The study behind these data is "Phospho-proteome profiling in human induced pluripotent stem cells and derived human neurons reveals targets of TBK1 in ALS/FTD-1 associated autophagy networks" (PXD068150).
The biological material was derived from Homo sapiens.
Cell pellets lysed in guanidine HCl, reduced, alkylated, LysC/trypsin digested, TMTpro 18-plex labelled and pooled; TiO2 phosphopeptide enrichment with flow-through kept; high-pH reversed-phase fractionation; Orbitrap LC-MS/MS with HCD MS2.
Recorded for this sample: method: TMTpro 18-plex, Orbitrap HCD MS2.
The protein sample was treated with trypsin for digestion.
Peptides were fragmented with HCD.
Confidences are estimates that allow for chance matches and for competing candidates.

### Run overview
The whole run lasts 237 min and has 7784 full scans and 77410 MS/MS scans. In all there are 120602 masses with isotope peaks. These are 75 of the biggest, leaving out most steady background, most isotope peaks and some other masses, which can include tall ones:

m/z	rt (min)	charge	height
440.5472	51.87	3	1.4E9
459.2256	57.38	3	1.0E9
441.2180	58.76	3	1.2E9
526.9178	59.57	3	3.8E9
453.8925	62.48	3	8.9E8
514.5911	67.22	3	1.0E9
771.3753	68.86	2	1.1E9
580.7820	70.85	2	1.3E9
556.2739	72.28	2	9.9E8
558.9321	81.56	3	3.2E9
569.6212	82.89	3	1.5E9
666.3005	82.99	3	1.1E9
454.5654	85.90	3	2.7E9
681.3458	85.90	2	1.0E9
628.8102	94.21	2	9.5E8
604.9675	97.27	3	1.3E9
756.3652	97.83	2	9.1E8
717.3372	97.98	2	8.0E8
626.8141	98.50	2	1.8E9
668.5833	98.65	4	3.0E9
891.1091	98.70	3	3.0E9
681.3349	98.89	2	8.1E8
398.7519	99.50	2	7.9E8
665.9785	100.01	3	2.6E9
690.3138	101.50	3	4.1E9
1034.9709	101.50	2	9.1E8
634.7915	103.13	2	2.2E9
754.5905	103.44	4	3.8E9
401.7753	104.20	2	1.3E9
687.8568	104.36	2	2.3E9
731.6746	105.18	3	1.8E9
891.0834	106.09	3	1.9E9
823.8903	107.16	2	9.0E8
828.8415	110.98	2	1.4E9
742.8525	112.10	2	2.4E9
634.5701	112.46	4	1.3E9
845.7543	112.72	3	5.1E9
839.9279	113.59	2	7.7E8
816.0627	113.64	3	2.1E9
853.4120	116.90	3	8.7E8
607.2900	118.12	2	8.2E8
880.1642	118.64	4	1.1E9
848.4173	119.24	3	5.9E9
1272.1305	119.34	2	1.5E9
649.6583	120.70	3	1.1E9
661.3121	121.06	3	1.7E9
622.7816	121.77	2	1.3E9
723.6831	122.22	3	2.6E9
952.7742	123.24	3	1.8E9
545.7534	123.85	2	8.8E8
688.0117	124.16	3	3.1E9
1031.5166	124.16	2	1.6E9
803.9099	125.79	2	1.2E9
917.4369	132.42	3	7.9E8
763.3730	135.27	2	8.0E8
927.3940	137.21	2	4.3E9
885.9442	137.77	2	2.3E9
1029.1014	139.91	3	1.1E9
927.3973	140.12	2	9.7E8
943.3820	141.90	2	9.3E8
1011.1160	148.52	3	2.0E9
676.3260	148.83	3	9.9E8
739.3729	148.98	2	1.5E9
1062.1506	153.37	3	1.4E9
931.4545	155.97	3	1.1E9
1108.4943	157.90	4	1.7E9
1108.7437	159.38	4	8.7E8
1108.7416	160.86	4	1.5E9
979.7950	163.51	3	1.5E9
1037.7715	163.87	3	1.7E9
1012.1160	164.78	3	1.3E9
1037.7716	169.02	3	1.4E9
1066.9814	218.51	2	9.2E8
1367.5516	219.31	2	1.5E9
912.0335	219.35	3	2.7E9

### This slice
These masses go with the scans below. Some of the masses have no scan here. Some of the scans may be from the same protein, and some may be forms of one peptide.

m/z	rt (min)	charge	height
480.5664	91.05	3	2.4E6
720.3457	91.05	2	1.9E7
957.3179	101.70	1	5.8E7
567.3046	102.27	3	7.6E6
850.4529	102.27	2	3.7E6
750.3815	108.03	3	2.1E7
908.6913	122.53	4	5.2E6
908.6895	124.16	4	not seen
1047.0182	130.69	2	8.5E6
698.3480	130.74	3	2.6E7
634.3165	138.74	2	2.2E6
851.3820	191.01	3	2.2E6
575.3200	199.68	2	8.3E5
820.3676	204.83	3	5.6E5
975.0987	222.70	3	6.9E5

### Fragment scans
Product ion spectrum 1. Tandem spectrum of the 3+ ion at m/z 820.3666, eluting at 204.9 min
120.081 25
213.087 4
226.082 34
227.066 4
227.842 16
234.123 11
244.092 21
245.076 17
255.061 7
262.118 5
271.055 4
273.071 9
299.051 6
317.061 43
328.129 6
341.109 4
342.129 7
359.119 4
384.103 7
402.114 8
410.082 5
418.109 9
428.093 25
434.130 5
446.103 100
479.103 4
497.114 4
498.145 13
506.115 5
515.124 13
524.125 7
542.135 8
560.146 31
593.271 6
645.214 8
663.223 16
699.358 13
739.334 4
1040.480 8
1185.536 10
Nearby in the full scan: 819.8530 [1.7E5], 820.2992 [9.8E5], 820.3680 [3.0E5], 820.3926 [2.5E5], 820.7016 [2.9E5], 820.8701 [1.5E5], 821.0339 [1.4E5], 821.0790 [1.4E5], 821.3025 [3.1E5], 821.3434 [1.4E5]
Top hit: (+304.21)-TS(+79.97)PS(+79.97)PDSLGLPEDPC(+57.02)LGPR
Probability correct: 0.45
Not ruled out: (+304.21)-TS(+79.97)PSPDS(+79.97)LGLPEDPC(+57.02)LGPR (confidence 0.10)
The doubt is over which residue is modified.
Marked peaks, assuming the first: 699.358 y6, 739.334 b4-H3PO4, 1040.480 y9

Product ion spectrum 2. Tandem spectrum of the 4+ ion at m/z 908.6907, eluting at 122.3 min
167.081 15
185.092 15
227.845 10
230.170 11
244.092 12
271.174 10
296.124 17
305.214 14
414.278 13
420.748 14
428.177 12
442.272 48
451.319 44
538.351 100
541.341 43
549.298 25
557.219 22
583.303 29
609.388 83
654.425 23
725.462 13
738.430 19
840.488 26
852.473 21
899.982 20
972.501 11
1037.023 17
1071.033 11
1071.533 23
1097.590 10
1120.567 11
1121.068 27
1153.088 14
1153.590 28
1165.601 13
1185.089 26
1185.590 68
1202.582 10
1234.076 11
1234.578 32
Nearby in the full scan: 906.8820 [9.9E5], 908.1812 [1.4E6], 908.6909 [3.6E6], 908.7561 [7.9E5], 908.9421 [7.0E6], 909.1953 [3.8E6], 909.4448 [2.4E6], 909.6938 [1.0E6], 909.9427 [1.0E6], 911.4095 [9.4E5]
Top hit: (+304.21)-HVIADQEVM(+15.99)ETNRVES(+79.97)VEPSENEASK(+304.21)
Probability correct: 0.55
Not ruled out: (+304.21)-HVIADQEVM(+15.99)ET(+79.97)NRVESVEPSENEASK(+304.21) (confidence 0.40)
The doubt is over which residue is modified.
Marked peaks, assuming the first: 167.081 PS-H2O internal, 185.092 PS internal, 244.092 DQ internal, 271.174 b2++, 305.214 cleaved tag, 414.278 a1, 420.748 b5++, 428.177 PSEN internal, 442.272 b1, 451.319 y1, 538.351 y2, 541.341 b2, 549.298 b7++, 557.219 PSENE internal, 583.303 y8++, 609.388 y3, 654.425 b3, 725.462 b4, 738.430 y4, 840.488 b5, 852.473 y5, 1071.033 b16-H3PO4++, 1071.533 b16-H3PO4++ isotope, 1097.590 b7, 1120.567 b17-H3PO4++, 1121.068 b17-H3PO4++ isotope, 1165.601 y8, 1185.089 b18-H3PO4++, 1185.590 b18-H3PO4++ isotope, 1234.076 b18++, 1234.578 b18++ isotope

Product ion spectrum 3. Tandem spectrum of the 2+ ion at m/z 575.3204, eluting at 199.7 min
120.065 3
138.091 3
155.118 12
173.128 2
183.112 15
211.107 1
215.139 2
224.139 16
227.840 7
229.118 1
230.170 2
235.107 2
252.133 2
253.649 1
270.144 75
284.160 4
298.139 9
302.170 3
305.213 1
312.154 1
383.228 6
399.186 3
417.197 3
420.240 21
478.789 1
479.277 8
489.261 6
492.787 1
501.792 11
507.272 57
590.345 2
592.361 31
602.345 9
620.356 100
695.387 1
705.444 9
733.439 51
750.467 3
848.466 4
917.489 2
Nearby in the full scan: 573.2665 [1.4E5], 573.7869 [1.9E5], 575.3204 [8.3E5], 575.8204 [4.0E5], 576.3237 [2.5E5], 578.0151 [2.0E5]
Top hit: (+304.21)-DSLIDS(-18.01)LT
Probability correct: 0.85
Marked peaks: 120.065 y1, 155.118 S(-18.01)L-CO internal, 183.112 S(-18.01)L internal, 215.139 y2-H2O, 229.118 ID internal, 284.160 y3-H2O, 298.139 IDS(-18.01) internal, 302.170 y3, 305.213 cleaved tag, 399.186 y4-H2O, 417.197 y4, 420.240 b1, 479.277 a2, 489.261 b2-H2O, 507.272 b2, 592.361 a3, 602.345 b3-H2O, 620.356 b3, 705.444 a4, 733.439 b4, 848.466 b5, 917.489 b6

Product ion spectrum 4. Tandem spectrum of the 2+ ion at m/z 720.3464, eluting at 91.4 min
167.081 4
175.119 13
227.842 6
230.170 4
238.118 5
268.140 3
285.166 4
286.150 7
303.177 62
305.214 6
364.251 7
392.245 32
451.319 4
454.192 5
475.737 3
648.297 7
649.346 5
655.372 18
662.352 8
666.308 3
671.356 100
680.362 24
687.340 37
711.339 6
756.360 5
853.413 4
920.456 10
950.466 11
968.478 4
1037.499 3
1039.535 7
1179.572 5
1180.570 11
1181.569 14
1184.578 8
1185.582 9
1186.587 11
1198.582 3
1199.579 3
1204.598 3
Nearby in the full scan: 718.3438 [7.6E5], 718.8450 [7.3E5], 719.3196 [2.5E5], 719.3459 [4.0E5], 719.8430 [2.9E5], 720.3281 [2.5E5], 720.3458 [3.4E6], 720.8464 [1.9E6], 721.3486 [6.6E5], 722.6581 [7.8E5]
Top hit: (+304.21)-SPPS(+79.97)PATDQR
Probability correct: 0.99
Marked peaks: 175.119 y1, 285.166 y2-H2O, 286.150 y2-NH3, 303.177 y2, 305.214 cleaved tag, 364.251 a1, 392.245 b1, 475.737 y9-H3PO4++, 655.372 b4-H3PO4, 671.356 precursor-H3PO4++, 687.340 y6, 711.339 precursor-H2O++, 756.360 y7-H3PO4, 853.413 y8-H3PO4, 950.466 y9-H3PO4, 1039.535 b8-H3PO4

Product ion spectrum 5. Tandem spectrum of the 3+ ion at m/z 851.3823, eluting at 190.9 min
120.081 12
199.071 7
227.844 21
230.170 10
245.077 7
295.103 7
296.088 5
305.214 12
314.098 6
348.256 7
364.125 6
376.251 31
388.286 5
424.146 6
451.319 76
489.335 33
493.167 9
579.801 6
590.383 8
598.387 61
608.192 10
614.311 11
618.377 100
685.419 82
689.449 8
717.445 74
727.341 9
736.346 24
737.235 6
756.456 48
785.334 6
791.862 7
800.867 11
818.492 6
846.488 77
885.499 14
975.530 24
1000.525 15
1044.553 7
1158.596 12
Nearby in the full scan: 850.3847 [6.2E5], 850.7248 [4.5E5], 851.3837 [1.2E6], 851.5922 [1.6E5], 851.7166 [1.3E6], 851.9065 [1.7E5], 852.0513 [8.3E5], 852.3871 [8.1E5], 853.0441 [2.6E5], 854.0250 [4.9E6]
Top hit: (+304.21)-ALEVEES(+79.97)NS(+79.97)EDEASFK(+304.21)
Probability correct: 0.99
Marked peaks: 120.081 F immonium, 245.077 ED internal, 305.214 cleaved tag, 348.256 a1, 376.251 b1, 451.319 y1, 489.335 b2, 590.383 a3, 598.387 y2, 618.377 b3, 685.419 y3, 689.449 a4, 717.445 b4, 756.456 y4, 818.492 a5, 846.488 b5, 885.499 y5, 975.530 b6, 1000.525 y6, 1044.553 b7-H3PO4, 1158.596 b8-H3PO4

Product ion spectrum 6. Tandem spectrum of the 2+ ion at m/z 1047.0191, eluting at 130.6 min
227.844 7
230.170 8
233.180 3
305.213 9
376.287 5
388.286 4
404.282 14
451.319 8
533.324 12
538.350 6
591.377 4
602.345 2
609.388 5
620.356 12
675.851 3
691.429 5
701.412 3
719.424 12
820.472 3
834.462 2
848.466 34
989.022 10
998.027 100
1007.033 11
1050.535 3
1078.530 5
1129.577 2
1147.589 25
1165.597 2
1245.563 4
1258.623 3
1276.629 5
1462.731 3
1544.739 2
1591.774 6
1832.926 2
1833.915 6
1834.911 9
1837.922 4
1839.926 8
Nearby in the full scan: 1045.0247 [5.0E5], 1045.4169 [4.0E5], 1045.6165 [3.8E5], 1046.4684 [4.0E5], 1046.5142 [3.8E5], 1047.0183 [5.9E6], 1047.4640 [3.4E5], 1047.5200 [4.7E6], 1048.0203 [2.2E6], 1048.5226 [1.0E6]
Top hit: (+304.21)-VESVEPS(+79.97)ENEASK(+304.21)
Probability correct: 0.98
Marked peaks: 305.213 cleaved tag, 376.287 a1, 404.282 b1, 451.319 y1, 533.324 b2, 538.350 y2, 591.377 y3-H2O, 602.345 b3-H2O, 609.388 y3, 620.356 b3, 691.429 a4, 701.412 b4-H2O, 719.424 b4, 820.472 a5, 834.462 y5-H2O, 848.466 b5, 998.027 precursor-H3PO4++, 1050.535 y7-H3PO4, 1147.589 y8-H3PO4, 1245.563 y8, 1276.629 y9-H3PO4, 1462.731 y11-H3PO4, 1544.739 b12-H3PO4, 1591.774 y12-H3PO4

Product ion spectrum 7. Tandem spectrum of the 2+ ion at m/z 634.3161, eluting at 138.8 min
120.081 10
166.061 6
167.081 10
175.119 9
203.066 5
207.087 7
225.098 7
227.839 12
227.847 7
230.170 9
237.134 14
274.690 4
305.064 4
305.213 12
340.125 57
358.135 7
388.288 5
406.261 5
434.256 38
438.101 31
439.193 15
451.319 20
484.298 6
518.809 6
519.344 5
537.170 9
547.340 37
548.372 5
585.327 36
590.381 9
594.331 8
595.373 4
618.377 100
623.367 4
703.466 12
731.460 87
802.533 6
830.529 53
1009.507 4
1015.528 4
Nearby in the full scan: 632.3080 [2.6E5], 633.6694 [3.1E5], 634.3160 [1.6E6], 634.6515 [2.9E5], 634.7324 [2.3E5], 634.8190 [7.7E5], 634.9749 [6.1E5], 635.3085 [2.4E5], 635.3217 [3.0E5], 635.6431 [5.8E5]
Top hit: (+304.21)-EIAIVHS(+79.97)D
Probability correct: 0.99
Marked peaks: 203.066 y2-H3PO4, 237.134 VH internal, 305.064 HS(+79.97) internal, 305.213 cleaved tag, 340.125 y3-H3PO4, 406.261 a1, 434.256 b1, 438.101 y3, 439.193 y4-H3PO4, 484.298 b6++, 518.809 b7-H3PO4++, 519.344 a2, 537.170 y4, 547.340 b2, 585.327 precursor-H3PO4++, 590.381 a3, 618.377 b3, 703.466 a4, 731.460 b4, 802.533 a5, 830.529 b5

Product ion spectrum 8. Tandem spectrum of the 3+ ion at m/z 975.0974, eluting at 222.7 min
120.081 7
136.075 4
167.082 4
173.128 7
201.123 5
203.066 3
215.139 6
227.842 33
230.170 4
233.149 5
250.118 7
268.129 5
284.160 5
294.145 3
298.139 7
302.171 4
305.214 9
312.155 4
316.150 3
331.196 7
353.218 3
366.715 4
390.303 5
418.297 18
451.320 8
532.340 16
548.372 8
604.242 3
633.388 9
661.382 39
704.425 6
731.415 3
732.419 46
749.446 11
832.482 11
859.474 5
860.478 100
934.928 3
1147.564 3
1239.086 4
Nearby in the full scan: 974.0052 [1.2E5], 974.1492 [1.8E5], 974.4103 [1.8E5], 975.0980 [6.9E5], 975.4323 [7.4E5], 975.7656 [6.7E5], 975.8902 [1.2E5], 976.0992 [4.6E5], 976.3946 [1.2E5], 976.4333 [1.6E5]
Top hit: (+304.21)-LNEAQPS(+79.97)TIATSM(+15.99)RDS(+79.97)LIDS(+79.97)LT
Probability correct: 0.15
Not ruled out: (+304.21)-LNEAQPS(+79.97)TIATS(+79.97)M(+15.99)RDSLIDS(+79.97)LT (confidence 0.15); (+304.21)-LNEAQPSTIATS(+79.97)M(+15.99)RDS(+79.97)LIDS(+79.97)LT (confidence 0.10); (+304.21)-LNEAQPS(+79.97)TIAT(+79.97)SM(+15.99)RDSLIDS(+79.97)LT (confidence 0.10)
The doubt is over which residue is modified.
Marked peaks, assuming the first: 215.139 y2-H2O, 233.149 y2, 302.171 y3-H3PO4, 305.214 cleaved tag, 390.303 a1, 418.297 b1, 532.340 b2, 633.388 a3, 661.382 b3, 704.425 a4, 732.419 b4, 832.482 a5, 860.478 b5

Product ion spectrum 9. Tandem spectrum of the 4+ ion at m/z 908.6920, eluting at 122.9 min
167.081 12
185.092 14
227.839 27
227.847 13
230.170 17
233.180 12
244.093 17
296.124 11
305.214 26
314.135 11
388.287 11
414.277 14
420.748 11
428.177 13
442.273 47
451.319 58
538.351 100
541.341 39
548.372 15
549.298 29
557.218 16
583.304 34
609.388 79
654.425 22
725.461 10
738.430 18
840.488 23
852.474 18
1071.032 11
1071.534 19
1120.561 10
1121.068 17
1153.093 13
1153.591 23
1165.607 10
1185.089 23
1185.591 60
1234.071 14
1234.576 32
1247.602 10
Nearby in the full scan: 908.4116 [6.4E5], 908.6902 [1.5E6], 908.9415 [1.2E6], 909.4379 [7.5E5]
Against scan 6, this peptide measures about 1538.72 Da heavier. The peaks in common include that scan's y1, y2 and y3.
Top hit: (+304.21)-HVIADQEVM(+15.99)ETNRVES(+79.97)VEPSENEASK(+304.21)
Probability correct: 0.55
Not ruled out: (+304.21)-HVIADQEVM(+15.99)ET(+79.97)NRVESVEPSENEASK(+304.21) (confidence 0.40)
The doubt is over which residue is modified.
Marked peaks, assuming the first: 167.081 PS-H2O internal, 185.092 PS internal, 244.093 DQ internal, 296.124 EPS-H2O internal, 305.214 cleaved tag, 314.135 EPS internal, 414.277 a1, 420.748 b5++, 428.177 PSEN internal, 442.273 b1, 451.319 y1, 538.351 y2, 541.341 b2, 549.298 b7++, 557.218 PSENE internal, 583.304 y8++, 609.388 y3, 654.425 b3, 725.461 b4, 738.430 y4, 840.488 b5, 852.474 y5, 1071.032 b16-H3PO4++, 1071.534 b16-H3PO4++ isotope, 1120.561 b17-H3PO4++, 1121.068 b17-H3PO4++ isotope, 1165.607 y8, 1185.089 b18-H3PO4++, 1185.591 b18-H3PO4++ isotope, 1234.071 b18++, 1234.576 b18++ isotope

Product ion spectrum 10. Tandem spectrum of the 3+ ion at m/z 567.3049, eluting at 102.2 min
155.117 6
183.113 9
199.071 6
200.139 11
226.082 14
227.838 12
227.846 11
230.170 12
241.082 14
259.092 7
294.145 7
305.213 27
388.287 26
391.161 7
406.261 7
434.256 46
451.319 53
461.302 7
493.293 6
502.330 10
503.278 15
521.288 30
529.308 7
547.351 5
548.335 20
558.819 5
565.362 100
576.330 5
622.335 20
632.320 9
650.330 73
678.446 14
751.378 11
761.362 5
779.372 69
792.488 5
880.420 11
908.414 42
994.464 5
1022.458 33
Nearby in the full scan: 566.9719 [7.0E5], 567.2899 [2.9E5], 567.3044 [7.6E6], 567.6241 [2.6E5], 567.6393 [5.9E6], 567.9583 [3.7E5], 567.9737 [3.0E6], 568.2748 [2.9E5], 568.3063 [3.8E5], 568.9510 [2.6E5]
Top hit: (+304.21)-ESEEENLNK(+304.21)
Probability correct: 0.99
Marked peaks: 241.082 EE-H2O internal, 259.092 EE internal, 305.213 cleaved tag, 406.261 a1, 434.256 b1, 451.319 y1, 493.293 a2, 503.278 b2-H2O, 521.288 b2, 547.351 y2-H2O, 548.335 y2-NH3, 565.362 y2, 622.335 a3, 632.320 b3-H2O, 650.330 b3, 678.446 y3, 751.378 a4, 761.362 b4-H2O, 779.372 b4, 792.488 y4, 880.420 a5, 908.414 b5, 994.464 a6, 1022.458 b6

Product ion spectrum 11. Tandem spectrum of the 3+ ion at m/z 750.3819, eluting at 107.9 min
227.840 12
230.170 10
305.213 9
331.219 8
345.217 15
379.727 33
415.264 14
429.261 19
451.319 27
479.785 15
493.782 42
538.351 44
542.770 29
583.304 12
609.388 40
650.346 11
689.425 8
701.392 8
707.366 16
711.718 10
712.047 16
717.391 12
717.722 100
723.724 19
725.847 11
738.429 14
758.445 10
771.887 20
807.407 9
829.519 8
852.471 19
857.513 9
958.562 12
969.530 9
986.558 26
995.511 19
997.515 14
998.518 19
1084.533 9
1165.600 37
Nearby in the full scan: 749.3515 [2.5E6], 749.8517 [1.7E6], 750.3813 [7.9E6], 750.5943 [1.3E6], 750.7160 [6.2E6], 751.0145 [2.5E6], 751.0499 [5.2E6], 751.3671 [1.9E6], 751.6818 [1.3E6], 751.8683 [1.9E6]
Compared with scan 6, the neutral mass is about 156.10 Da heavier. Recurring here: that scan's y1, y2 and y3. Moved by the same mass: that scan's b2 to 689.425 (b3 here).
Top hit: (+304.21)-RVES(+79.97)VEPSENEASK(+304.21)
Probability correct: 0.99
Marked peaks: 305.213 cleaved tag, 345.217 b3++, 379.727 b4-H3PO4++, 429.261 b5-H3PO4++, 451.319 y1, 493.782 b6-H3PO4++, 538.351 y2, 542.770 b6++, 583.304 y8++, 609.388 y3, 650.346 b9-H3PO4++, 689.425 b3, 707.366 b10-H3PO4++, 717.722 precursor-H3PO4+++, 738.429 y4, 758.445 b4-H3PO4, 771.887 b11-H3PO4++, 807.407 b12-H3PO4++, 852.471 y5, 857.513 b5-H3PO4, 986.558 b6-H3PO4, 1084.533 b6, 1165.600 y8

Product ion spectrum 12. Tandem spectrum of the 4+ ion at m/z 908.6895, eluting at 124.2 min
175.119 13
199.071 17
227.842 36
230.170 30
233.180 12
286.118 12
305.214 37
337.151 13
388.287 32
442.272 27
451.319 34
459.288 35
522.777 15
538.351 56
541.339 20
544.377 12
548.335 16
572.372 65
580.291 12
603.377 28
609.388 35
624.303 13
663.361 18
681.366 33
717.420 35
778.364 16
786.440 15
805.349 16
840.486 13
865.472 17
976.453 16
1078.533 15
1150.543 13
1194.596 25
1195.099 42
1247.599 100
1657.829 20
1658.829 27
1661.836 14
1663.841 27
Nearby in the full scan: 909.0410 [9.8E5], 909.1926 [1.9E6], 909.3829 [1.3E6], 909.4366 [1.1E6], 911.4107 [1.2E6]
Top hit: (+304.21)-HVIADQEVM(+15.99)ETNRVESVEPS(+79.97)ENEASK(+304.21)
Probability correct: 0.25
Not ruled out: (+304.21)-HVIADQEVM(+15.99)ETNRVES(+79.97)VEPSENEASK(+304.21) (confidence 0.25); (+304.21)-HVIADQEVM(+15.99)ET(+79.97)NRVESVEPSENEASK(+304.21) (confidence 0.10)
The doubt is over which residue is modified.
Marked peaks, assuming the first: 305.214 cleaved tag, 442.272 b1, 451.319 y1, 538.351 y2, 541.339 b2, 609.388 y3, 840.486 b5

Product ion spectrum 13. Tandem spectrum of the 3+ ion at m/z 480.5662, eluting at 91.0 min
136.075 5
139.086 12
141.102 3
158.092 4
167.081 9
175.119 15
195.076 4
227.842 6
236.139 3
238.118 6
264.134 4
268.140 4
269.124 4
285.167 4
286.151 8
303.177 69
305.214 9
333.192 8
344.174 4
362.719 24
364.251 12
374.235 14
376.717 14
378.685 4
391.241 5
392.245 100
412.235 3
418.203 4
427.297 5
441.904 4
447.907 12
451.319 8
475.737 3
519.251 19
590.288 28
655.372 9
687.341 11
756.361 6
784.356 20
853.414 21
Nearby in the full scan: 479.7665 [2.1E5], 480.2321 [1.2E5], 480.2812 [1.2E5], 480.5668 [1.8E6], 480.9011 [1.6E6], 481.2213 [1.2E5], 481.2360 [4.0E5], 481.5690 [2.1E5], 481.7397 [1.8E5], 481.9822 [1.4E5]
Same neutral mass as scan 4, in a different charge state and at about the same time. Shared peaks include scan 4's b1, y1, y2 and y6.
Top hit: (+304.21)-SPPS(+79.97)PATDQR
Probability correct: 0.99
Marked peaks: 158.092 y1-NH3, 175.119 y1, 285.167 y2-H2O, 286.151 y2-NH3, 303.177 y2, 305.214 cleaved tag, 344.174 y6++, 364.251 a1, 378.685 y7-H3PO4++, 392.245 b1, 418.203 y3, 447.907 precursor-H3PO4+++, 475.737 y9-H3PO4++, 519.251 y4, 590.288 y5, 655.372 b4-H3PO4, 687.341 y6, 756.361 y7-H3PO4, 853.414 y8-H3PO4

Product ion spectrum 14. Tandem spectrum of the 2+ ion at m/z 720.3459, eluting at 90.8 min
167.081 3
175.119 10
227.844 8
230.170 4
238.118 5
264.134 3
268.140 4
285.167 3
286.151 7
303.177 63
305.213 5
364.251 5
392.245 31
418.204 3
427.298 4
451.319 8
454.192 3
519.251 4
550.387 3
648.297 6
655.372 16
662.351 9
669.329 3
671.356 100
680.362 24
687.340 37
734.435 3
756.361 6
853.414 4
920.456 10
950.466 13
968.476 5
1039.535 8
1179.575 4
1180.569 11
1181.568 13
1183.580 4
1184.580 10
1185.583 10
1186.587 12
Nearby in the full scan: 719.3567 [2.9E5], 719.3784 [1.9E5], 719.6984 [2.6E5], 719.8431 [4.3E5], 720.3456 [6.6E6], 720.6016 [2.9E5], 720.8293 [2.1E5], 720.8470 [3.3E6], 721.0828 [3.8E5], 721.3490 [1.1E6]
Same neutral mass as scan 13, in a different charge state and at about the same time. Shared peaks include that scan's b1, y1, y2, y3, y4 and y6.
Top hit: (+304.21)-SPPS(+79.97)PATDQR
Probability correct: 0.99
Marked peaks: 175.119 y1, 285.167 y2-H2O, 286.151 y2-NH3, 303.177 y2, 305.213 cleaved tag, 364.251 a1, 392.245 b1, 418.204 y3, 519.251 y4, 655.372 b4-H3PO4, 669.329 y6-H2O, 671.356 precursor-H3PO4++, 687.340 y6, 756.361 y7-H3PO4, 853.414 y8-H3PO4, 950.466 y9-H3PO4, 1039.535 b8-H3PO4

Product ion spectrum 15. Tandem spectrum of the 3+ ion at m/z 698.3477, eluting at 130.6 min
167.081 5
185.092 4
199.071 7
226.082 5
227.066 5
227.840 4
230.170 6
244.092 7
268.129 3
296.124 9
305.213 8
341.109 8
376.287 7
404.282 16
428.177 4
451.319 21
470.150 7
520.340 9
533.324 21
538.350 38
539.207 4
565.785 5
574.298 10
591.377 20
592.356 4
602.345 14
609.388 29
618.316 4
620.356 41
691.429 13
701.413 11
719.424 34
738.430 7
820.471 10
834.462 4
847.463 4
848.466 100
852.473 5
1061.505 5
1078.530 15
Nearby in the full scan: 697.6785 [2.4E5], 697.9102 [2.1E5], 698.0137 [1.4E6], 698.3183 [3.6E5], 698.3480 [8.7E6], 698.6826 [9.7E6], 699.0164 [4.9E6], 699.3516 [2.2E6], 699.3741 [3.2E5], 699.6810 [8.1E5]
The same neutral mass as scan 6, at another charge and at about the same time. Recurring here: that scan's b1, b2, b3, b4, b5, y1, y2 and y3.
Top hit: (+304.21)-VESVEPS(+79.97)ENEASK(+304.21)
Probability correct: 0.99
Marked peaks: 226.082 EN-H2O internal, 244.092 EN internal, 305.213 cleaved tag, 376.287 a1, 404.282 b1, 451.319 y1, 520.340 y2-H2O, 533.324 b2, 538.350 y2, 574.298 y8-H3PO4++, 591.377 y3-H2O, 592.356 a3, 602.345 b3-H2O, 609.388 y3, 620.356 b3, 691.429 a4, 701.413 b4-H2O, 719.424 b4, 738.430 y4, 820.471 a5, 834.462 y5-H2O, 848.466 b5, 852.473 y5

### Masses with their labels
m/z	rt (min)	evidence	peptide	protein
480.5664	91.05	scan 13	(+304.21)-SPPS(+79.97)PATDQR	CARMIL2
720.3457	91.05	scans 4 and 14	(+304.21)-SPPS(+79.97)PATDQR	CARMIL2
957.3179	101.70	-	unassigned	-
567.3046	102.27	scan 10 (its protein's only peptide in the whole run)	(+304.21)-ESEEENLNK(+304.21)	STAU1 (rests on one peptide)
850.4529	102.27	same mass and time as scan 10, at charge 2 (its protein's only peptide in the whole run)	(+304.21)-ESEEENLNK(+304.21)	STAU1 (rests on one peptide)
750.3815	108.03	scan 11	(+304.21)-RVES(+79.97)VEPSENEASK(+304.21)	PNN
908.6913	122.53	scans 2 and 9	(+304.21)-HVIADQEVM(+15.99)ETNRVES(+79.97)VEPSENEASK(+304.21) (site uncertain)	PNN
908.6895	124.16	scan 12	(+304.21)-HVIADQEVM(+15.99)ETNRVESVEPS(+79.97)ENEASK(+304.21) (only a guess)	PNN, if the peptide is right
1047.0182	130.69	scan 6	(+304.21)-VESVEPS(+79.97)ENEASK(+304.21)	PNN
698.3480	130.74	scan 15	(+304.21)-VESVEPS(+79.97)ENEASK(+304.21)	PNN
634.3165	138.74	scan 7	(+304.21)-EIAIVHS(+79.97)D	PNN
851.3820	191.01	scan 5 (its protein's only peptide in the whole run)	(+304.21)-ALEVEES(+79.97)NS(+79.97)EDEASFK(+304.21)	MLLT1 (rests on one peptide)
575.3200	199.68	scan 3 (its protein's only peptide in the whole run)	(+304.21)-DSLIDS(-18.01)LT	EIF6 (rests on one peptide)
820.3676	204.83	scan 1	(+304.21)-TS(+79.97)PS(+79.97)PDSLGLPEDPC(+57.02)LGPR (only a guess)	CARMIL2, if the peptide is right
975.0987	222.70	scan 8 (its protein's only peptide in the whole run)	(+304.21)-LNEAQPS(+79.97)TIATSM(+15.99)RDS(+79.97)LIDS(+79.97)LT (only a guess)	EIF6, if the peptide is right (rests on one peptide)

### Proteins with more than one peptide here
- Scans 2, 6, 7, 9, 11 and 15: 4 peptides of Pinin (PNN, Q9H307). These scans cover residues 341-348 and 398-423 of its 717 residues. Scan 12 may belong here too.